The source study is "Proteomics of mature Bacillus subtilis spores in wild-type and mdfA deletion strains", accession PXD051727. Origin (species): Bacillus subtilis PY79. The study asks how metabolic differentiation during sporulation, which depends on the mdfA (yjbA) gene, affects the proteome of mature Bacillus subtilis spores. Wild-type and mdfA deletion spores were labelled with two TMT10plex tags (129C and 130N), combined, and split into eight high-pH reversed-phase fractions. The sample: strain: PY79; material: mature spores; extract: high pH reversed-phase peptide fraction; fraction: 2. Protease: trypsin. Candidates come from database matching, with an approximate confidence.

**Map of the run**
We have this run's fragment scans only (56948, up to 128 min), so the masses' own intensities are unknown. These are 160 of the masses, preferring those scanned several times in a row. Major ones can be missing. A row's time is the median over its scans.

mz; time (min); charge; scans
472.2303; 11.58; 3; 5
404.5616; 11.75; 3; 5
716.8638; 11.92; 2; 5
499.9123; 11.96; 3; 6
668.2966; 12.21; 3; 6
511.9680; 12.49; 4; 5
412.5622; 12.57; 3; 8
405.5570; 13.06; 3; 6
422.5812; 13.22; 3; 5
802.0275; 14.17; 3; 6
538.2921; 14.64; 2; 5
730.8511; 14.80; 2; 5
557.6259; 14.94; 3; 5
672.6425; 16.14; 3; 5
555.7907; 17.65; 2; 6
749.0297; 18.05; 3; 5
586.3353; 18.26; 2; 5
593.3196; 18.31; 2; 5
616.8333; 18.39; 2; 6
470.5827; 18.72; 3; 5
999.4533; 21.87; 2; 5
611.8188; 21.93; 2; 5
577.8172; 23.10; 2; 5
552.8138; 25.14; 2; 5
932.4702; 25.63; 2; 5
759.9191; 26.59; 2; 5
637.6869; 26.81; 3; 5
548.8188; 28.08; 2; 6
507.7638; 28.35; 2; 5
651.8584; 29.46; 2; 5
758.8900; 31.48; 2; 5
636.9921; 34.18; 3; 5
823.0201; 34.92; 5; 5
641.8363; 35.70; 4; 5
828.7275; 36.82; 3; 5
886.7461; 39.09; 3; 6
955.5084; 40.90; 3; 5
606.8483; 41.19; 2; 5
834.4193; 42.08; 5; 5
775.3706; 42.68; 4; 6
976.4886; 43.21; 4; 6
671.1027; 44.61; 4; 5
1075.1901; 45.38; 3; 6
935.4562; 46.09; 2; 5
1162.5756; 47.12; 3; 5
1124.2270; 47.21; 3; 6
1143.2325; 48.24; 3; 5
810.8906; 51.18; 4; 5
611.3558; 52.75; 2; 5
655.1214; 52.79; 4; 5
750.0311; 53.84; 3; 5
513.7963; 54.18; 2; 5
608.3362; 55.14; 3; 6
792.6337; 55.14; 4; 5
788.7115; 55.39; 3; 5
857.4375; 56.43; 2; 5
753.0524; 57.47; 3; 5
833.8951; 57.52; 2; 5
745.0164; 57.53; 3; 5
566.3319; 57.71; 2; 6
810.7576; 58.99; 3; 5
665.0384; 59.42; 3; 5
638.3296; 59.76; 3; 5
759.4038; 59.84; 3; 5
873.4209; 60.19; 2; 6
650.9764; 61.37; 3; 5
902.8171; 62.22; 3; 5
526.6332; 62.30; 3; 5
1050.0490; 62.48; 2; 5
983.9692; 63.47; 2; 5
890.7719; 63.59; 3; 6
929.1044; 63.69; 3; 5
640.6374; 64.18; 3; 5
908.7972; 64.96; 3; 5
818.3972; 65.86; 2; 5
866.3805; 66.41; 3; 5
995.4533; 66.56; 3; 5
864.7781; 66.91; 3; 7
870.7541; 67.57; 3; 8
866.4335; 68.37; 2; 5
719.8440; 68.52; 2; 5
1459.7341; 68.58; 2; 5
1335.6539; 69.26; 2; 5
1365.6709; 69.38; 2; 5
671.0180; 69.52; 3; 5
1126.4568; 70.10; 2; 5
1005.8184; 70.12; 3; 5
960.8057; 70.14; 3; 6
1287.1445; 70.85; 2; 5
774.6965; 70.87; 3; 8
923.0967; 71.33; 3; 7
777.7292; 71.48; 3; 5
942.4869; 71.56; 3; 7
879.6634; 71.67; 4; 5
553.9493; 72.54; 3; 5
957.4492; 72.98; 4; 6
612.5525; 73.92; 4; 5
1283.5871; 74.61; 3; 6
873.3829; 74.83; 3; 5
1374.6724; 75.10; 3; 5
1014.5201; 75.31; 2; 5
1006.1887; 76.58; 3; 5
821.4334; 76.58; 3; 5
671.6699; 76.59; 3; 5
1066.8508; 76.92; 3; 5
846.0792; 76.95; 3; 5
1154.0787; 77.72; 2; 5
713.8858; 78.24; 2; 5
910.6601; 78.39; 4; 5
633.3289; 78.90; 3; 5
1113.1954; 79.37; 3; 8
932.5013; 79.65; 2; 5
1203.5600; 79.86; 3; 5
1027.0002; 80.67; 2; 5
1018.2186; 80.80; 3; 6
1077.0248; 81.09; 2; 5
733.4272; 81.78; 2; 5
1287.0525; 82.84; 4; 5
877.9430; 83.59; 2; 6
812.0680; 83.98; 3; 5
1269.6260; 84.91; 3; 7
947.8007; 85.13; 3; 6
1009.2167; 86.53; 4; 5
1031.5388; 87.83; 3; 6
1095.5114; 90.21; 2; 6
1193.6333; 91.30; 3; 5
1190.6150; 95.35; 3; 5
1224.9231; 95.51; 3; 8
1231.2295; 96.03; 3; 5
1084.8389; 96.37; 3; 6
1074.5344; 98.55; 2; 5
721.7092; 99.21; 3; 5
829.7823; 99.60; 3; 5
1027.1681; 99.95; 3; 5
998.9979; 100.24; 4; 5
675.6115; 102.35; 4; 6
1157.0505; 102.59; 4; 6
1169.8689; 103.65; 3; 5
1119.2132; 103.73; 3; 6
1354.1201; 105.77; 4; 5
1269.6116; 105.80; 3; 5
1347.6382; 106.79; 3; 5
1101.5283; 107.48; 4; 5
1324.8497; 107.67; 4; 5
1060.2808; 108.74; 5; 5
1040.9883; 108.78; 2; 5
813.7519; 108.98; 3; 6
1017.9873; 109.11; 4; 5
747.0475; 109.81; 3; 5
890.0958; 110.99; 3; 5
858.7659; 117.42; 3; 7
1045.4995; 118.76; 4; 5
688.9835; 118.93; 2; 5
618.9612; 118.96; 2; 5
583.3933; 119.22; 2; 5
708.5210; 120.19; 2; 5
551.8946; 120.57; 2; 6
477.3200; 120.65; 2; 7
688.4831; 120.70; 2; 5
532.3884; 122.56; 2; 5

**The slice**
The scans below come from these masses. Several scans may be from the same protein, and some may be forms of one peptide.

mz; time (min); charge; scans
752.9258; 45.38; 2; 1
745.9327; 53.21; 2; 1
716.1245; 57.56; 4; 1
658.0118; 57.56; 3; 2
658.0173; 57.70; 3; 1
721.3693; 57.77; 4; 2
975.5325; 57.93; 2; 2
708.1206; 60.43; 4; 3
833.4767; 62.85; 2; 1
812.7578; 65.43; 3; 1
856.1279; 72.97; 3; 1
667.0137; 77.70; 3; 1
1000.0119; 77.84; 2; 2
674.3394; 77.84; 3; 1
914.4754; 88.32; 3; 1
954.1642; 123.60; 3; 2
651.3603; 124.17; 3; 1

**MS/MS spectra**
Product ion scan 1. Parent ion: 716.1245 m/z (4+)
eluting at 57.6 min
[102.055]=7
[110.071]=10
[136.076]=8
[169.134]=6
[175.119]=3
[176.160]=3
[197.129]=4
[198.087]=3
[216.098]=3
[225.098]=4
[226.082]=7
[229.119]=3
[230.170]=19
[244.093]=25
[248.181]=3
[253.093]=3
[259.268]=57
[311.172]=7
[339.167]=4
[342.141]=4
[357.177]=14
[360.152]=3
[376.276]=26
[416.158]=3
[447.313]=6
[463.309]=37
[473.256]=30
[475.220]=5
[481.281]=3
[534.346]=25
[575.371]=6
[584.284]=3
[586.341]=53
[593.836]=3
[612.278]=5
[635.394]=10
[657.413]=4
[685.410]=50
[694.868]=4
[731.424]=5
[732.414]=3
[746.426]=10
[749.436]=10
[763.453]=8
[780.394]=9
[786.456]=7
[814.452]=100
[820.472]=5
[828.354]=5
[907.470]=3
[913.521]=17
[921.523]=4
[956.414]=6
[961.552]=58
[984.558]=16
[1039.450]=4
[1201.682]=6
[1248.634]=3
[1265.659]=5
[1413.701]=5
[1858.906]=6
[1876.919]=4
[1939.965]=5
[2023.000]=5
Rank 1: [TMT6plex]-GADLVEVAPVYDHSEQTANTASK[TMT6plex] as its M+1 isotope, 0.99
Protein: Agmatinase (speB, P70999)
Peak assignments:
102.06  E immonium
110.07  H immonium
136.08  Y immonium
169.13  internal-PV-28
197.13  internal-PV
198.09  internal-NT-18
216.10  internal-NT
225.10  internal-HS
229.12  internal-DL
230.17  intact tag
253.09  internal-DH
376.28  y1
416.16  internal-YDH
463.31  y2
473.26  b3
475.22  internal-PVYD
534.35  y3
586.34  b4
612.28  internal-PVYDH
635.39  y4
657.41  a5
685.41  b5
731.42  y5-18
732.41  y5-17
749.44  y5
786.46  a6
814.45  b6
820.47  y6
913.52  b7
921.52  y7
984.56  b8
1248.63  y10-17
1265.66  y10
1858.91  y15-18
1876.92  y15
1939.97  b16
2023.00  b17-18

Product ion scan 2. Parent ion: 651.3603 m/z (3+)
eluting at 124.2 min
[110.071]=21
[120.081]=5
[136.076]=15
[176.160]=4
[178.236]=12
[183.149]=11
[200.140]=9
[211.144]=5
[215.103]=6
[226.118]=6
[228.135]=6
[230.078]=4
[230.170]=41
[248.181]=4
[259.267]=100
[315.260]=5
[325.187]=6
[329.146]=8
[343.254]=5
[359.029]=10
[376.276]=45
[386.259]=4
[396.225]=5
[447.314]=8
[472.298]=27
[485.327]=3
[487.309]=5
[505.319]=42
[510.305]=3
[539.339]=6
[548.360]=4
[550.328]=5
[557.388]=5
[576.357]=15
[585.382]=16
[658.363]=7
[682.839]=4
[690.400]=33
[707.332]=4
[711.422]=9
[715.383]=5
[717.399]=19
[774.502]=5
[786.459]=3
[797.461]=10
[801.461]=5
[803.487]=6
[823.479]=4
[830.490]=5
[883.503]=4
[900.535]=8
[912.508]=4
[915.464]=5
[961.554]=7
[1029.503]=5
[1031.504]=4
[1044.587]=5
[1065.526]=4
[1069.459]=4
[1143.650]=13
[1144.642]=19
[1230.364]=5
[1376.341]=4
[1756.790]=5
Rank 1: [TMT6plex]-IEDQEANPLYTAK[TMT6plex] as its M+2 isotope, 0.99
Protein: Phenylalanine--tRNA ligase beta subunit (pheT, P17922)
Peak assignments:
136.08  Y immonium
230.17  intact tag
315.26  a1
343.25  b1
376.28  y1
447.31  y2
472.30  b2
548.36  y3
711.42  y4
715.38  b4
915.46  b6
1029.50  b7

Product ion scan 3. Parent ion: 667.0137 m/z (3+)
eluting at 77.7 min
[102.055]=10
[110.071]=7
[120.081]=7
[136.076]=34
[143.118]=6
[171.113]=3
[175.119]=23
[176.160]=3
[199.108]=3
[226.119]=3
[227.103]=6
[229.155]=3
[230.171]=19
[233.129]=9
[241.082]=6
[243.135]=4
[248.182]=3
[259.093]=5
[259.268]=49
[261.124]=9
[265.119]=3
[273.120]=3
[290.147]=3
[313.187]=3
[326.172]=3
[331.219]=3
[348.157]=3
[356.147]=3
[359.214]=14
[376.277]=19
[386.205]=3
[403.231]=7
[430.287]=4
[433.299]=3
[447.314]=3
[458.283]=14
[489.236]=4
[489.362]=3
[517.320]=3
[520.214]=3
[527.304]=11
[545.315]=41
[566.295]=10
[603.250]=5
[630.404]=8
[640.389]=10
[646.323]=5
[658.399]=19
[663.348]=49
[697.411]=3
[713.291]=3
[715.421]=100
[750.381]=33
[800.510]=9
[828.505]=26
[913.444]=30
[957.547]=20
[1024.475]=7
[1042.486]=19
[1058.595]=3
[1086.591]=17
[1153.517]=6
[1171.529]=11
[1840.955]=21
Rank 1: [TMT6plex]-EVSIGLEEYSPYLDR, 0.99
Protein: Agmatinase (speB, P70999)
Peak assignments:
102.06  E immonium
136.08  Y immonium
143.12  internal-IG-28
171.11  internal-IG
175.12  y1
230.17  intact tag
233.13  internal-PY-28
241.08  internal-EE-18
243.14  internal-LE
259.09  internal-EE
261.12  internal-PY
273.12  y2-17
290.15  y2
331.22  a1
348.16  internal-YSP
359.21  b1
386.21  y3-17
403.23  y3
430.29  a2
458.28  b2
489.24  internal-PYLD
517.32  a3
527.30  b3-18
545.32  b3
566.30  y4
630.40  a4
640.39  b4-18
646.32  y5-17
658.40  b4
663.35  y5
697.41  b5-18
715.42  b5
750.38  y6
800.51  a6
828.51  b6
913.44  y7
957.55  b7
1024.48  y8-18
1042.49  y8
1058.60  a8
1086.59  b8
1153.52  y9-18
1171.53  y9

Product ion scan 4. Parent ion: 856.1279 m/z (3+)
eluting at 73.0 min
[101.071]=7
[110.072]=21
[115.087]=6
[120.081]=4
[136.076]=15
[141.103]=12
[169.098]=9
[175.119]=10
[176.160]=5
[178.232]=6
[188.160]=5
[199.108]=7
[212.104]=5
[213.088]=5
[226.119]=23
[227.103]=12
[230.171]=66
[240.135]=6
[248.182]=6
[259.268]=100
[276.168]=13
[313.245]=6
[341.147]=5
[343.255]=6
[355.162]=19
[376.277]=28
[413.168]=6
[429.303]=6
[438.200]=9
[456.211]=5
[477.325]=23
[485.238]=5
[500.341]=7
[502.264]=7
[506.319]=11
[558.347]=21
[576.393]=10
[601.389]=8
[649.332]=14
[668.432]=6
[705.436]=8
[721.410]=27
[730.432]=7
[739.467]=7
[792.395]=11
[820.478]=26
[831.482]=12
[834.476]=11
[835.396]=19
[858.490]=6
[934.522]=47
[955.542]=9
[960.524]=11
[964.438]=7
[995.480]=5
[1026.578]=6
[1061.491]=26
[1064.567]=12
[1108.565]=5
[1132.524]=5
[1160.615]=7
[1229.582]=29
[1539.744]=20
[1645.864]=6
Rank 1: [TMT6plex]-SLQYVNPEQTLTEEEVTK[TMT6plex], 0.99
Protein: Phenylalanine--tRNA ligase beta subunit (pheT, P17922)
Peak assignments:
101.07  Q immonium
136.08  Y immonium
230.17  intact tag
341.15  internal-NPE
355.16  internal-PEQ
376.28  y1
456.21  internal-PEQT
477.33  y2
558.35  b3
576.39  y3
705.44  y4
721.41  b4
820.48  b5
834.48  y5
934.52  b6
1064.57  y7
1160.62  b8

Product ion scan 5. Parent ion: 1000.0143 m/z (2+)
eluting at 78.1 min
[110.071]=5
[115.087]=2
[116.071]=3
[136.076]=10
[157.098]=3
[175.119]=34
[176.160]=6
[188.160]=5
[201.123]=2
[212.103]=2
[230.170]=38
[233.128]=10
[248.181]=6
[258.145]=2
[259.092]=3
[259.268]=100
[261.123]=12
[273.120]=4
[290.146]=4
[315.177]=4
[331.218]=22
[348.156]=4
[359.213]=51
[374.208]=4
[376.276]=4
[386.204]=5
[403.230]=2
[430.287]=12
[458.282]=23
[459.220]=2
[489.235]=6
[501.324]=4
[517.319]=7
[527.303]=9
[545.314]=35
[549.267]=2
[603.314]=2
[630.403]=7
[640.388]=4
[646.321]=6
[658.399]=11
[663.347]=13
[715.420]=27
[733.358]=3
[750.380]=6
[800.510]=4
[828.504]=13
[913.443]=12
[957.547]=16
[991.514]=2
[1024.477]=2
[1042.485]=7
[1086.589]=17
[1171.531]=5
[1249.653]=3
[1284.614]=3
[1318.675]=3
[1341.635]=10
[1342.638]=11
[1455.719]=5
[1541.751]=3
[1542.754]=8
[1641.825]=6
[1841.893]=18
Same neutral mass as scan 3, at another charge and at about the same time. The peaks in common include that scan's y1, y2, y3, y5, y6, y7, y8 and y9.
Rank 1: [TMT6plex]-EVSIGLEEYSPYLDR, 0.99
Protein: Agmatinase (speB, P70999)
Peak assignments:
136.08  Y immonium
175.12  y1
201.12  internal-SI
230.17  intact tag
233.13  internal-PY-28
258.15  internal-SIG
259.09  internal-EE
261.12  internal-PY
273.12  y2-17
290.15  y2
331.22  a1
348.16  internal-YSP
359.21  b1
374.21  internal-PYL
386.20  y3-17
403.23  y3
430.29  a2
458.28  b2
489.24  internal-PYLD
517.32  a3
527.30  b3-18
545.31  b3
549.27  y4-17
630.40  a4
640.39  b4-18
646.32  y5-17
658.40  b4
663.35  y5
715.42  b5
733.36  y6-17
750.38  y6
800.51  a6
828.50  b6
913.44  y7
957.55  b7
1024.48  y8-18
1042.49  y8
1086.59  b8
1171.53  y9
1249.65  b9
1284.61  y10
1318.68  b10-18
1341.64  y11
1342.64  y11 isotope
1541.75  y13

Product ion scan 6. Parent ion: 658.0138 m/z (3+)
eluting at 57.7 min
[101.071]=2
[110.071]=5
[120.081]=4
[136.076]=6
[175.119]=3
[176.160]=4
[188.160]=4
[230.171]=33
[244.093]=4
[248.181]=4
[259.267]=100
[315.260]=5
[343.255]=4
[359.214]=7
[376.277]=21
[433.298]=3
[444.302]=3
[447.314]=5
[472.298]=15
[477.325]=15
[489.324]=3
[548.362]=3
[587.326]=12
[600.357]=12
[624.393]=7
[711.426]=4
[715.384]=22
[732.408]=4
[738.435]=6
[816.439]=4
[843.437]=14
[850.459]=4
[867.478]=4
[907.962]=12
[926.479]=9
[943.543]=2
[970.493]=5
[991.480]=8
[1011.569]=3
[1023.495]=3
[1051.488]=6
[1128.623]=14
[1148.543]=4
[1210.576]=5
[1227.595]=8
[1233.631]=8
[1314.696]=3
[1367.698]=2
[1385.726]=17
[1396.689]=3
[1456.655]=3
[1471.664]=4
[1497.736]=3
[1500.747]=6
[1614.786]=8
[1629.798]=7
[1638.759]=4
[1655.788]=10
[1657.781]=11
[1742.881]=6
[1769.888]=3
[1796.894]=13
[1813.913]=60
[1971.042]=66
Rank 1: [TMT6plex]-IEDQEANPLYTAK[TMT6plex] plus a sodium ion in place of a proton (+21.982 Da), site not determined, 0.90
Protein: Phenylalanine--tRNA ligase beta subunit (pheT, P17922)
Peak assignments:
101.07  Q immonium
136.08  Y immonium
230.17  intact tag
315.26  a1
343.26  b1
376.28  y1
444.30  a2
447.31  y2
472.30  b2
548.36  y3
587.33  b3
711.43  y4
715.38  b4
1023.50  a7
1051.49  b7
1148.54  b8
1385.73  y10
1500.75  y11
1629.80  y12

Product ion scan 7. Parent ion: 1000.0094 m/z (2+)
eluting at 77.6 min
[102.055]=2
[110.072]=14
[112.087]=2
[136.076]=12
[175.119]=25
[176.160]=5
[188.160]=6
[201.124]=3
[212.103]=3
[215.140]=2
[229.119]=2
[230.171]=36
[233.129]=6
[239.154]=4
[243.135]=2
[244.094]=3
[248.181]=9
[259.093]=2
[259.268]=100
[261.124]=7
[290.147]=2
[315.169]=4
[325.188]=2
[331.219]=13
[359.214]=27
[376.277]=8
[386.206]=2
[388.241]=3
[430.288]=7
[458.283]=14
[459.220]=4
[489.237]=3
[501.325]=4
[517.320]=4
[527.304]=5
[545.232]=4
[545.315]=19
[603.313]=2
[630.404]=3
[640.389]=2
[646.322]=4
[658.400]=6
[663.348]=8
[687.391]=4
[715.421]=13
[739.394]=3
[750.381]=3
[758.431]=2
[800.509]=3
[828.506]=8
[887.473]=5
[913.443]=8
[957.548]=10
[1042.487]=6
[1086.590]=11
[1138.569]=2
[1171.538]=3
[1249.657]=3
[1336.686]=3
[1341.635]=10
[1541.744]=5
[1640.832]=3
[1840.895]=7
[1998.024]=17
The same precursor as scan 5. The peaks in common include scan 5's y2, y5, y6, y7, y8, y9, y11 and y13.
Rank 1: [TMT6plex]-EVSIGLEEYSPYLDR, 0.90
Protein: Agmatinase (speB, P70999)
Peak assignments:
102.06  E immonium
112.09  R-17 immonium
136.08  Y immonium
175.12  y1
201.12  internal-SI
215.14  internal-LE-28
229.12  internal-LD
230.17  intact tag
233.13  internal-PY-28
243.14  internal-LE
259.09  internal-EE
261.12  internal-PY
290.15  y2
331.22  a1
359.21  b1
386.21  y3-17
430.29  a2
458.28  b2
489.24  internal-PYLD
517.32  a3
527.30  b3-18
545.32  b3
630.40  a4
640.39  b4-18
646.32  y5-17
658.40  b4
663.35  y5
715.42  b5
750.38  y6
800.51  a6
828.51  b6
913.44  y7
957.55  b7
1042.49  y8
1086.59  b8
1171.54  y9
1249.66  b9
1336.69  b10
1341.64  y11
1541.74  y13
1640.83  y14

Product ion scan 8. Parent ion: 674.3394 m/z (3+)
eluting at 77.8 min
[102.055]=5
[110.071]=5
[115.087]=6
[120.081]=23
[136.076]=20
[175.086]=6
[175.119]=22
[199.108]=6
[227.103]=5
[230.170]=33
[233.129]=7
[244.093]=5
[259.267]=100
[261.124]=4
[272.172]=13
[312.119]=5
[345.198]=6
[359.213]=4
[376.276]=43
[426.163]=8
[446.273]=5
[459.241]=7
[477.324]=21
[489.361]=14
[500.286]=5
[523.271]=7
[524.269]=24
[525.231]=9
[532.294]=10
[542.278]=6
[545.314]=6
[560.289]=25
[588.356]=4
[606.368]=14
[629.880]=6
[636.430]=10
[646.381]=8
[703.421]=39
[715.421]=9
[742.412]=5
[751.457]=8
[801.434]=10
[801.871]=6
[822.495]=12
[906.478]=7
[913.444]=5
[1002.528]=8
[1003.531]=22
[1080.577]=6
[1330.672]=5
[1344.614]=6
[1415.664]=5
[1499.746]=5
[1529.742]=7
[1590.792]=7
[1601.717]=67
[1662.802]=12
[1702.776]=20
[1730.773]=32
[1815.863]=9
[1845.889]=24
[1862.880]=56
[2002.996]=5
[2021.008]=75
Rank 1: [TMT6plex]-EVSIGLEEYSPYLDR with a sodium ion in place of a proton (+21.982 Da) (unlocalised), 0.25; or something unlisted, 0.75
Protein: Agmatinase (speB, P70999), if the peptide is right
Peak assignments:
102.06  E immonium
136.08  Y immonium
175.12  y1
230.17  intact tag
359.21  b1
545.31  b3
715.42  b5
913.44  y7
1662.80  y14
2021.01  precursor

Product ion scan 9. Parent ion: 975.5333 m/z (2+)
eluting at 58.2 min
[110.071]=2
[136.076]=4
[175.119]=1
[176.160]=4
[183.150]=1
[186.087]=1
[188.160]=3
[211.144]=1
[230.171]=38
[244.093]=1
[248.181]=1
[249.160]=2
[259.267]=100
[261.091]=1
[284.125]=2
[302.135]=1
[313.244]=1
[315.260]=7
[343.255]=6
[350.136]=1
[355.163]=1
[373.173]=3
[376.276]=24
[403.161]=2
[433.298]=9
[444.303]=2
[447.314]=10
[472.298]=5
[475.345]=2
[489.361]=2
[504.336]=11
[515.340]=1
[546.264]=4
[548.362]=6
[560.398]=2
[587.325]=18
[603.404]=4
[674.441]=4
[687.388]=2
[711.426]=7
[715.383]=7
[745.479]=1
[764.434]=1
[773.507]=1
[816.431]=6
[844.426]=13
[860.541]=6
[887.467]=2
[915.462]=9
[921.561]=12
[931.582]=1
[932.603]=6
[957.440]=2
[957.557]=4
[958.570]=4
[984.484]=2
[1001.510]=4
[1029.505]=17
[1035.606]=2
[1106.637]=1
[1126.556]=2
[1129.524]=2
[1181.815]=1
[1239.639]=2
Relative to scan 6, this peptide measures about 21.97 Da lighter. Shared peaks include scan 6's b1, b2, b3, b4, y1, y2, y3 and y4. Moved by the same mass: scan 6's b7 to 1029.51, b8 to 1126.56.
Rank 1: [TMT6plex]-IEDQEANPLYTAK[TMT6plex], 0.99
Protein: Phenylalanine--tRNA ligase beta subunit (pheT, P17922)
Peak assignments:
136.08  Y immonium
230.17  intact tag
315.26  a1
343.26  b1
376.28  y1
444.30  a2
447.31  y2
472.30  b2
548.36  y3
587.33  b3
687.39  a4
711.43  y4
715.38  b4
816.43  a5
844.43  b5
887.47  a6
915.46  b6
921.56  y6
1001.51  a7
1029.51  b7
1035.61  y7
1106.64  y8
1126.56  b8
1239.64  b9

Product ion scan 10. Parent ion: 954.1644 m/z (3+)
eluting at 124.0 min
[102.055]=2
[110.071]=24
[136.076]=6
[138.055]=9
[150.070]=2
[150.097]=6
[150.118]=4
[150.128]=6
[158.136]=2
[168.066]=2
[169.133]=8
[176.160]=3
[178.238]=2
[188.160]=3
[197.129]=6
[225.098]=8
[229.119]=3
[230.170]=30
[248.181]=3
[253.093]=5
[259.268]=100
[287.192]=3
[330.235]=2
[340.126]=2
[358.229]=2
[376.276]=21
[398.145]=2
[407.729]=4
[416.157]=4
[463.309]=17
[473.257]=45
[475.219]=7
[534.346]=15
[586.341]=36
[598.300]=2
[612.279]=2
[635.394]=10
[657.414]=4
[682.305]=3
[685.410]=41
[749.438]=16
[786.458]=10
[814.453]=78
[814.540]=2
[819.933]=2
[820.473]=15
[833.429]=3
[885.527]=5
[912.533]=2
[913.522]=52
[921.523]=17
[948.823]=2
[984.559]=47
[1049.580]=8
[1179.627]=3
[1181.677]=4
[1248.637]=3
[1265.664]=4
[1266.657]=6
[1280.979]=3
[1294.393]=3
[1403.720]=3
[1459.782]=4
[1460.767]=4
Rank 1: [TMT6plex]-GADLVEVAPVYDHSEQTANTASK[TMT6plex], 0.99
Protein: Agmatinase (speB, P70999)
Peak assignments:
102.06  E immonium
110.07  H immonium
136.08  Y immonium
169.13  internal-PV-28
197.13  internal-PV
225.10  internal-HS
229.12  internal-DL
230.17  intact tag
253.09  internal-DH
287.19  b1
330.24  a2
340.13  internal-DHS
358.23  b2
376.28  y1
416.16  internal-YDH
463.31  y2
473.26  b3
475.22  internal-PVYD
534.35  y3
586.34  b4
612.28  internal-PVYDH
635.39  y4
657.41  a5
685.41  b5
749.44  y5
786.46  a6
814.45  b6
820.47  y6
885.53  a7
913.52  b7
921.52  y7
984.56  b8
1049.58  y8
1248.64  y10-17
1265.66  y10
1266.66  y10 isotope

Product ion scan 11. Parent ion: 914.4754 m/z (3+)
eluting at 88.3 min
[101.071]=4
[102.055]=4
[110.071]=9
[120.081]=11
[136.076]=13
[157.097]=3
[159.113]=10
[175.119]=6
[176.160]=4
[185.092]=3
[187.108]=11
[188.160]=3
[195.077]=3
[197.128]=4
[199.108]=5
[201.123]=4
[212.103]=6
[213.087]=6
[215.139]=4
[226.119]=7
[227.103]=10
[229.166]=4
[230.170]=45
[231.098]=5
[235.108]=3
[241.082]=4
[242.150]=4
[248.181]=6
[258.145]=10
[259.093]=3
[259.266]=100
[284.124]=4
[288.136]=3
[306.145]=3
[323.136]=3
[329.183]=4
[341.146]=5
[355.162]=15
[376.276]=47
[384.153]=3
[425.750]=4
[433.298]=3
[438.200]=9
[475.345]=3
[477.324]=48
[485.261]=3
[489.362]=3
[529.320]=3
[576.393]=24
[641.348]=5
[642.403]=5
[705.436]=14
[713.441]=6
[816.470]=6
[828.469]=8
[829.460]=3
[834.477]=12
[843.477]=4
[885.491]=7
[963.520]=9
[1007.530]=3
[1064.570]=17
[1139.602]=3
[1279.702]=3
Against scan 4, the neutral mass is about 175.04 Da heavier. Recurring here: scan 4's y1, y2, y3, y4, y5 and y7.
Rank 1: SVAFSLQYVNPEQTLTEEEVTK[TMT6plex], 0.90
Protein: Phenylalanine--tRNA ligase beta subunit (pheT, P17922)
Peak assignments:
101.07  Q immonium
102.06  E immonium
120.08  F immonium
136.08  Y immonium
159.11  a2
187.11  b2
230.17  intact tag
258.15  b3
288.14  internal-AFS-18
306.15  internal-AFS
323.14  internal-NPE-18
329.18  internal-SLQ
341.15  internal-NPE
355.16  internal-PEQ
376.28  y1
477.32  y2
576.39  y3
705.44  y4
816.47  y5-18
834.48  y5
963.52  y6
1064.57  y7

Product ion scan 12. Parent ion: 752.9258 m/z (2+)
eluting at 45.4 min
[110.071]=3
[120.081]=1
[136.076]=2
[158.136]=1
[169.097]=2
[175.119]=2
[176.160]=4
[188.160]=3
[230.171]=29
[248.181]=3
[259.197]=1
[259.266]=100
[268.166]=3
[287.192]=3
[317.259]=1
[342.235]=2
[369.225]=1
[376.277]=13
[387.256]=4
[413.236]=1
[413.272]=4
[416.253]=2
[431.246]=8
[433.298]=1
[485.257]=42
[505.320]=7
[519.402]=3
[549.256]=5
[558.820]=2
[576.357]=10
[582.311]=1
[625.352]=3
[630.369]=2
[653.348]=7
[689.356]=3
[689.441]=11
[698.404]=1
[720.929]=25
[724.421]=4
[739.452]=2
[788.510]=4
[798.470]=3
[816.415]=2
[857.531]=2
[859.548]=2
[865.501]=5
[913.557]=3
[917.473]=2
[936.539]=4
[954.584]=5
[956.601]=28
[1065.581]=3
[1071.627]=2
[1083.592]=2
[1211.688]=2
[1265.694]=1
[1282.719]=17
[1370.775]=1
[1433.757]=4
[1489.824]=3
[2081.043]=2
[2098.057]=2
Rank 1: [TMT6plex]-GM[Oxidation]DPAVLAEK[TMT6plex], 0.99
Protein: Phenylalanine--tRNA ligase beta subunit (pheT, P17922)
Peak assignments:
230.17  intact tag
259.20  a1
268.17  internal-PAV
287.19  b1
376.28  y1
485.26  b3-64
505.32  y2
549.26  b3
576.36  y3
582.31  b4-64
653.35  b5-64
689.44  y4
720.93  precursor-64^2
788.51  y5
816.42  b6
859.55  y6
865.50  b7-64
936.54  b8-64
956.60  y7
1065.58  b9-64
1071.63  y8

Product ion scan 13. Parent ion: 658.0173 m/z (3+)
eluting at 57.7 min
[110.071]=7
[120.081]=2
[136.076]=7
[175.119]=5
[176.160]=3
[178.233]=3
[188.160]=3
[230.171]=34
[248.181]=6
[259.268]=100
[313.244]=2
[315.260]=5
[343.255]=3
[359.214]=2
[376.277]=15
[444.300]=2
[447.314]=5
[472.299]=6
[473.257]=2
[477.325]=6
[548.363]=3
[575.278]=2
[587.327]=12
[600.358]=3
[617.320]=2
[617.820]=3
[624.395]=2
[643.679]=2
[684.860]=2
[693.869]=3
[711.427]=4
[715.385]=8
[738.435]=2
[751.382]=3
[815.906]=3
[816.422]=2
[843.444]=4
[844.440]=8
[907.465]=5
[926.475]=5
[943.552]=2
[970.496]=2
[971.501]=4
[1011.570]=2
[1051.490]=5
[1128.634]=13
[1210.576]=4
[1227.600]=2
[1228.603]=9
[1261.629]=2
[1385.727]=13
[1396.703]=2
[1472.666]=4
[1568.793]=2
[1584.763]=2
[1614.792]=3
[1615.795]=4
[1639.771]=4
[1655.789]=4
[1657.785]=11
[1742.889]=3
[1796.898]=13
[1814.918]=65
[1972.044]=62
The same neutral mass and time as scan 6, whose b2, b3, b4, b7, y2, y3, y4 and y10 recur. So this is probably the same peptide, although on its own this scan gives no match.
Rank 1: unidentified

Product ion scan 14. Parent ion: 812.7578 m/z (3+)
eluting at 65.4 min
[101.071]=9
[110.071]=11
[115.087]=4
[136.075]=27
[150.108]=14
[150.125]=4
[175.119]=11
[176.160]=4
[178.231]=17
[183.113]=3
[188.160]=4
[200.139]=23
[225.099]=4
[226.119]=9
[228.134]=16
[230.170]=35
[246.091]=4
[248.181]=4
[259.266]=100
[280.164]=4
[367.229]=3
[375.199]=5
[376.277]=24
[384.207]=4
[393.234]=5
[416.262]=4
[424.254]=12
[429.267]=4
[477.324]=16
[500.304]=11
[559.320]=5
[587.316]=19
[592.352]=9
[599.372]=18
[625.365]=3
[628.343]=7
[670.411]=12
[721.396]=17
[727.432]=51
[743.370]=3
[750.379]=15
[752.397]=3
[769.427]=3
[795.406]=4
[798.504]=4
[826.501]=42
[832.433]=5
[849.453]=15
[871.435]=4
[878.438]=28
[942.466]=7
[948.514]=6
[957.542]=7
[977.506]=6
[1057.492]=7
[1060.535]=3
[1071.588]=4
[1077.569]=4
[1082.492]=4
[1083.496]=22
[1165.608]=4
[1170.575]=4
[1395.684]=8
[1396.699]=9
Rank 1: [TMT6plex]-AQAVAGVMGGAESEVQEDTK[TMT6plex] as its M+1 isotope, 0.99
Protein: Phenylalanine--tRNA ligase beta subunit (pheT, P17922)
Peak assignments:
101.07  Q immonium
228.13  internal-VAG
230.17  intact tag
246.09  internal-MGG
376.28  y1
429.27  b2
477.32  y2
500.30  b3
592.35  y3
599.37  b4
670.41  b5
721.40  y4
727.43  b6
798.50  a7
826.50  b7
832.43  y5-17
849.45  y5
948.51  y6
957.54  b8
1060.54  y7-17
1071.59  b10
1077.57  y7

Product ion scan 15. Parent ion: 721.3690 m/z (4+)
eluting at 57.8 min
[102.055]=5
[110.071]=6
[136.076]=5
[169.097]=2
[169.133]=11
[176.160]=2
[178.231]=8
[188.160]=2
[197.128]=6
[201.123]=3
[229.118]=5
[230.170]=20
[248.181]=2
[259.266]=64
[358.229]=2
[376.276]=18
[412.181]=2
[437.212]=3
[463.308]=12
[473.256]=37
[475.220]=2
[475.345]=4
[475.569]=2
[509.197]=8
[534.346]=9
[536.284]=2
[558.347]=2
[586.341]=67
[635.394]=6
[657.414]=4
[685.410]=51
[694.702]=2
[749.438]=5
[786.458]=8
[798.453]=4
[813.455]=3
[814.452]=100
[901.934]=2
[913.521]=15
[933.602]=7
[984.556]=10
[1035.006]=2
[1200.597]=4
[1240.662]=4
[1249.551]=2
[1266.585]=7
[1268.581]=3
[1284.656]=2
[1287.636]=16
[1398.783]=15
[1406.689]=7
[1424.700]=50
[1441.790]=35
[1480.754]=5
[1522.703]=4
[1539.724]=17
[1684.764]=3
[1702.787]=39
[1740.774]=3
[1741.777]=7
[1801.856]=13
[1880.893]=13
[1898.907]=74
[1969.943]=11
Compared with scan 10, this peptide measures about 21.98 Da heavier. Recurring here: that scan's b6, b7, b8, y1, y2, y3, y4 and y5. Shifted by that mass: scan 10's y10 to 1287.64.
Rank 1: [TMT6plex]-GADLVEVAPVYDHSEQTANTASK[TMT6plex], carrying a sodium ion in place of a proton (+21.982 Da) at an undetermined site, 0.90
Protein: Agmatinase (speB, P70999)
Peak assignments:
102.06  E immonium
110.07  H immonium
136.08  Y immonium
169.10  internal-AP
169.13  internal-PV-28
197.13  internal-PV
201.12  internal-DL-28
229.12  internal-DL
230.17  intact tag
358.23  b2
376.28  y1
463.31  y2
473.26  b3
475.22  internal-PVYD
475.57  y11^3
534.35  y3
558.35  a4
586.34  b4
635.39  y4
657.41  a5
685.41  b5
749.44  y5
786.46  a6
814.45  b6
913.52  b7
984.56  b8
1035.01  y17^2
1200.60  y9
1287.64  y10
1406.69  y11-18
1424.70  y11
1522.70  y12-17
1539.72  y12
1684.76  y13-18
1702.79  y13
1801.86  y14
1880.89  y15-18
1898.91  y15
1969.94  y16

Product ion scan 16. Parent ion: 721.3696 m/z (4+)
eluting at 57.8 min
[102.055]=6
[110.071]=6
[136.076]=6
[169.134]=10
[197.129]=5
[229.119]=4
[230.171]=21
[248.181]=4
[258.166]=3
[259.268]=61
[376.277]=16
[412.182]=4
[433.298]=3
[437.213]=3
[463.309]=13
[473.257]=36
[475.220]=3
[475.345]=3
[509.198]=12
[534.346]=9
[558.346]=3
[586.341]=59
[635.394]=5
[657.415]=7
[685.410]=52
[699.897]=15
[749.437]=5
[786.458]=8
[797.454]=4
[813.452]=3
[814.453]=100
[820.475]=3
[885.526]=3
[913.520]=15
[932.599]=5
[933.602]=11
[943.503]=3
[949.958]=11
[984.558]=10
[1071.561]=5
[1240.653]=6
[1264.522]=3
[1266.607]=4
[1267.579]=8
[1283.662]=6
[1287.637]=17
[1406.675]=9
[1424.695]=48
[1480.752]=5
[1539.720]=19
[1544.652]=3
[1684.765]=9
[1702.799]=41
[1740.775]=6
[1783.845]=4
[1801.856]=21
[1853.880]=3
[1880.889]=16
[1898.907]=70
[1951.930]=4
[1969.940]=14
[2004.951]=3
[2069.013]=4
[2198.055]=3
The same neutral mass and time as scan 15, whose y5, y10, y11, y12, y13, y14, y15 and y16 recur. So this is probably the same peptide, although on its own this scan gives no match.
Rank 1: unknown

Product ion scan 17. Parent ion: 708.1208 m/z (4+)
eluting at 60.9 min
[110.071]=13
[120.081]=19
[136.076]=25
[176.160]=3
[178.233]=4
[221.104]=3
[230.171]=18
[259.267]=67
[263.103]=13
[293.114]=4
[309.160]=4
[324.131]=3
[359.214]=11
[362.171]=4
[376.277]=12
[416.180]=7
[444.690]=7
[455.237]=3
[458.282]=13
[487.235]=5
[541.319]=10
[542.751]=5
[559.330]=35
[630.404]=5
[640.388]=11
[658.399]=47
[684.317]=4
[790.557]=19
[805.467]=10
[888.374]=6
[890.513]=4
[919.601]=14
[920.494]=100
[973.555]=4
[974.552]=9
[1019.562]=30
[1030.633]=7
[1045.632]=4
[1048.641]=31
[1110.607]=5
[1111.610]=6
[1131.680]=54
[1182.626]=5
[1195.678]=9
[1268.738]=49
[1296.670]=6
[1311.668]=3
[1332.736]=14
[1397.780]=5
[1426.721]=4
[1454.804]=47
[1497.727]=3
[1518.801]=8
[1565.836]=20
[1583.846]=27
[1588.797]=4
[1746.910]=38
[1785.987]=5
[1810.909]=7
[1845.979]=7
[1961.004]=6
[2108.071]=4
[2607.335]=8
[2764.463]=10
Rank 1: [TMT6plex]-EVTVFDVYEGEHM[Oxidation]EEGK[TMT6plex]K[TMT6plex], 0.99
Protein: Phenylalanine--tRNA ligase beta subunit (pheT, P17922)
Peak assignments:
110.07  H immonium
120.08  F immonium
136.08  Y immonium
230.17  intact tag
263.10  internal-FD
293.11  internal-YE
324.13  internal-GEH
359.21  b1
362.17  internal-VFD
376.28  y1
458.28  b2
541.32  b3-18
559.33  b3
630.40  a4
640.39  b4-18
658.40  b4
790.56  y3
805.47  b5
919.60  y4
920.49  b6
1019.56  b7
1030.63  y5-18
1048.64  y5
1131.68  y6-64
1182.63  b8
1195.68  y6
1268.74  y7-64
1311.67  b9
1332.74  y7
1397.78  y8-64
1454.80  y9-64
1497.73  b11
1518.80  y9
1583.85  y10-64
1746.91  y11-64
1810.91  y11
1845.98  y12-64
1961.00  y13-64
2108.07  y14-64

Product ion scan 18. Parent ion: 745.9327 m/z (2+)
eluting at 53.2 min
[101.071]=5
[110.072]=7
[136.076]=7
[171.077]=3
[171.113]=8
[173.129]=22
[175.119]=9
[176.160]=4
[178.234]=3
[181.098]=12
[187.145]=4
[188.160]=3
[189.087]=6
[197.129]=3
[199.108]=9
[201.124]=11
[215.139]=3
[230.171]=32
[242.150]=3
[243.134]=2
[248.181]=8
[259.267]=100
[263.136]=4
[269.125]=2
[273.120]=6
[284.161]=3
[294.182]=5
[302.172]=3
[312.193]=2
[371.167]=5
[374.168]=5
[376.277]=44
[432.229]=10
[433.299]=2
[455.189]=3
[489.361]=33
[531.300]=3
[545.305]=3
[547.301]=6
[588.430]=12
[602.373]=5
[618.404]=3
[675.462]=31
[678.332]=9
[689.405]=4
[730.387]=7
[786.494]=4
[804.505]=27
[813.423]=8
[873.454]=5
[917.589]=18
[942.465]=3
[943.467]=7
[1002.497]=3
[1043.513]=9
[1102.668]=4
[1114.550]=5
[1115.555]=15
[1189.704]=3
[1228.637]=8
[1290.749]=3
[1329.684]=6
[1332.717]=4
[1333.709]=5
Rank 1: TVTSGQLESVIK[TMT6plex], 0.99
Protein: Phenylalanine--tRNA ligase beta subunit (pheT, P17922)
Peak assignments:
101.07  Q immonium
173.13  a2
201.12  b2
230.17  intact tag
273.12  internal-SGQ
284.16  b3-18
302.17  b3
374.17  internal-TSGQ
376.28  y1
489.36  y2
588.43  y3
675.46  y4
786.49  y5-18
804.51  y5
917.59  y6
1102.67  y8
1189.70  y9
1290.75  y10

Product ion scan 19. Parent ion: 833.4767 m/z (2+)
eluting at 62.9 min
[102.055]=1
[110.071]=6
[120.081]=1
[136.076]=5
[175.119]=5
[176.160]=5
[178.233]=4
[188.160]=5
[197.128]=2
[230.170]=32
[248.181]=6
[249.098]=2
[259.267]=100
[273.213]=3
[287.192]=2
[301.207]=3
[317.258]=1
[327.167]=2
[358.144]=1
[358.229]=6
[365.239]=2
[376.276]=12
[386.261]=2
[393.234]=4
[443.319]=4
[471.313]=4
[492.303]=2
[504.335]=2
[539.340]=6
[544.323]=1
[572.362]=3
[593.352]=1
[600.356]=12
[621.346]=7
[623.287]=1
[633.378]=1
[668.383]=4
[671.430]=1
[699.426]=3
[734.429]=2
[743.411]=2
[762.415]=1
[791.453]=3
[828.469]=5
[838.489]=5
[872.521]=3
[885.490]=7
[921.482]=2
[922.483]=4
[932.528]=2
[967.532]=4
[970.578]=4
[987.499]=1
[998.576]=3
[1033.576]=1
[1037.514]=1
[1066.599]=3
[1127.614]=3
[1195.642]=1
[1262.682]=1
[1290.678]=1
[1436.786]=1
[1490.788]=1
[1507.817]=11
Rank 1: [TMT6plex]-AGIEVEGIEYK[TMT6plex], 0.99
Protein: Phenylalanine--tRNA ligase beta subunit (pheT, P17922)
Peak assignments:
102.06  E immonium
136.08  Y immonium
230.17  intact tag
273.21  a1
301.21  b1
358.23  b2
376.28  y1
443.32  a3
471.31  b3
539.34  y2
572.36  a4
600.36  b4
668.38  y3
671.43  a5
699.43  b5
828.47  b6
838.49  y5
885.49  b7
967.53  y6
970.58  a8
998.58  b8
1066.60  y7
1127.61  b9
1195.64  y8
1262.68  a10
1290.68  b10

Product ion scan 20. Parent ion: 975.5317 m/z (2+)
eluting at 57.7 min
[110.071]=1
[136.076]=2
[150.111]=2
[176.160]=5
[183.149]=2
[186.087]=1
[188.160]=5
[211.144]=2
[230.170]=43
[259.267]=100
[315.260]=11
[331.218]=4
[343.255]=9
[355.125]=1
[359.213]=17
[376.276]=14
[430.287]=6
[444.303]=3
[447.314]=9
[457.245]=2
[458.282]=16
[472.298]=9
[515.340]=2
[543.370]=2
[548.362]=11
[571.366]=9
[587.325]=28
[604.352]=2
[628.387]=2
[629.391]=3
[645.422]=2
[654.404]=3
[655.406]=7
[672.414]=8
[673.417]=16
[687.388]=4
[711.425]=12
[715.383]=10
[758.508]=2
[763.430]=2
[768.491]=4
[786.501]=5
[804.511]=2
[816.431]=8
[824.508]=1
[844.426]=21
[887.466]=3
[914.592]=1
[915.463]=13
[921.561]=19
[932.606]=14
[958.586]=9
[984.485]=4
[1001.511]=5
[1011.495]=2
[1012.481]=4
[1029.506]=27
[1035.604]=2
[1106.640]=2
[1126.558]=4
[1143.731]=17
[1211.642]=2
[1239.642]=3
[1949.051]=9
Same precursor as scan 9. Recurring here: that scan's b9, y1, y2, y3, y4, y6, y7 and y8.
Rank 1: [TMT6plex]-IEDQEANPLYTAK[TMT6plex], 0.99
Protein: Phenylalanine--tRNA ligase beta subunit (pheT, P17922)
Peak assignments:
136.08  Y immonium
230.17  intact tag
315.26  a1
343.26  b1
376.28  y1
430.29  y2-17
444.30  a2
447.31  y2
472.30  b2
548.36  y3
587.33  b3
687.39  a4
711.43  y4
715.38  b4
816.43  a5
824.51  y5
844.43  b5
887.47  a6
915.46  b6
921.56  y6
1001.51  a7
1011.50  b7-18
1012.48  b7-17
1029.51  b7
1035.60  y7
1106.64  y8
1126.56  b8
1211.64  a9
1239.64  b9

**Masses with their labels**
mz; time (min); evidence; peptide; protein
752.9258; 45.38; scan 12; [TMT6plex]-GM[Oxidation]DPAVLAEK[TMT6plex]; pheT
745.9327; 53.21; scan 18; TVTSGQLESVIK[TMT6plex]; pheT
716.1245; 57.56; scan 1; [TMT6plex]-GADLVEVAPVYDHSEQTANTASK[TMT6plex] as its M+1 isotope; speB
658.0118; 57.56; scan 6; [TMT6plex]-IEDQEANPLYTAK[TMT6plex] with a sodium ion in place of a proton (+21.982 Da); the site is not settled; pheT
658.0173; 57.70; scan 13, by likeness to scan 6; [TMT6plex]-IEDQEANPLYTAK[TMT6plex] plus a sodium ion in place of a proton (+21.982 Da), site not determined; pheT
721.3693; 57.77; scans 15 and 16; [TMT6plex]-GADLVEVAPVYDHSEQTANTASK[TMT6plex], carrying a sodium ion in place of a proton (+21.982 Da) at an undetermined site; speB
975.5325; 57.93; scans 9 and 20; [TMT6plex]-IEDQEANPLYTAK[TMT6plex]; pheT
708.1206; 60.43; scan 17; [TMT6plex]-EVTVFDVYEGEHM[Oxidation]EEGK[TMT6plex]K[TMT6plex]; pheT
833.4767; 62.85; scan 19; [TMT6plex]-AGIEVEGIEYK[TMT6plex]; pheT
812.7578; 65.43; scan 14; [TMT6plex]-AQAVAGVMGGAESEVQEDTK[TMT6plex] as its M+1 isotope; pheT
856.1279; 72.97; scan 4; [TMT6plex]-SLQYVNPEQTLTEEEVTK[TMT6plex]; pheT
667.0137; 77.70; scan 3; [TMT6plex]-EVSIGLEEYSPYLDR; speB
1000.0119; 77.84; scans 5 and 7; [TMT6plex]-EVSIGLEEYSPYLDR; speB
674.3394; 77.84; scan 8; [TMT6plex]-EVSIGLEEYSPYLDR plus a sodium ion in place of a proton (+21.982 Da), site not determined (only a guess); speB, if the peptide is right
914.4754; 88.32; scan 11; SVAFSLQYVNPEQTLTEEEVTK[TMT6plex]; pheT
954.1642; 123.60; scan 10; [TMT6plex]-GADLVEVAPVYDHSEQTANTASK[TMT6plex]; speB
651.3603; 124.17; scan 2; [TMT6plex]-IEDQEANPLYTAK[TMT6plex] as its M+2 isotope; pheT

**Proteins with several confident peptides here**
- Scans 1, 3, 5, 7, 10 and 15: 2 peptides of Agmatinase (speB, P70999). These scans cover residues 50-64 and 257-279 of its 290 residues. Scan 8 may belong here too.
- Scans 2, 4, 6, 9, 11, 12, 14, 17, 18, 19 and 20: 8 peptides of Phenylalanine--tRNA ligase beta subunit (pheT, P17922). These scans cover residues 16-25, 29-39, 216-228, 319-338, 726-737 and 746-785 of its 804 residues.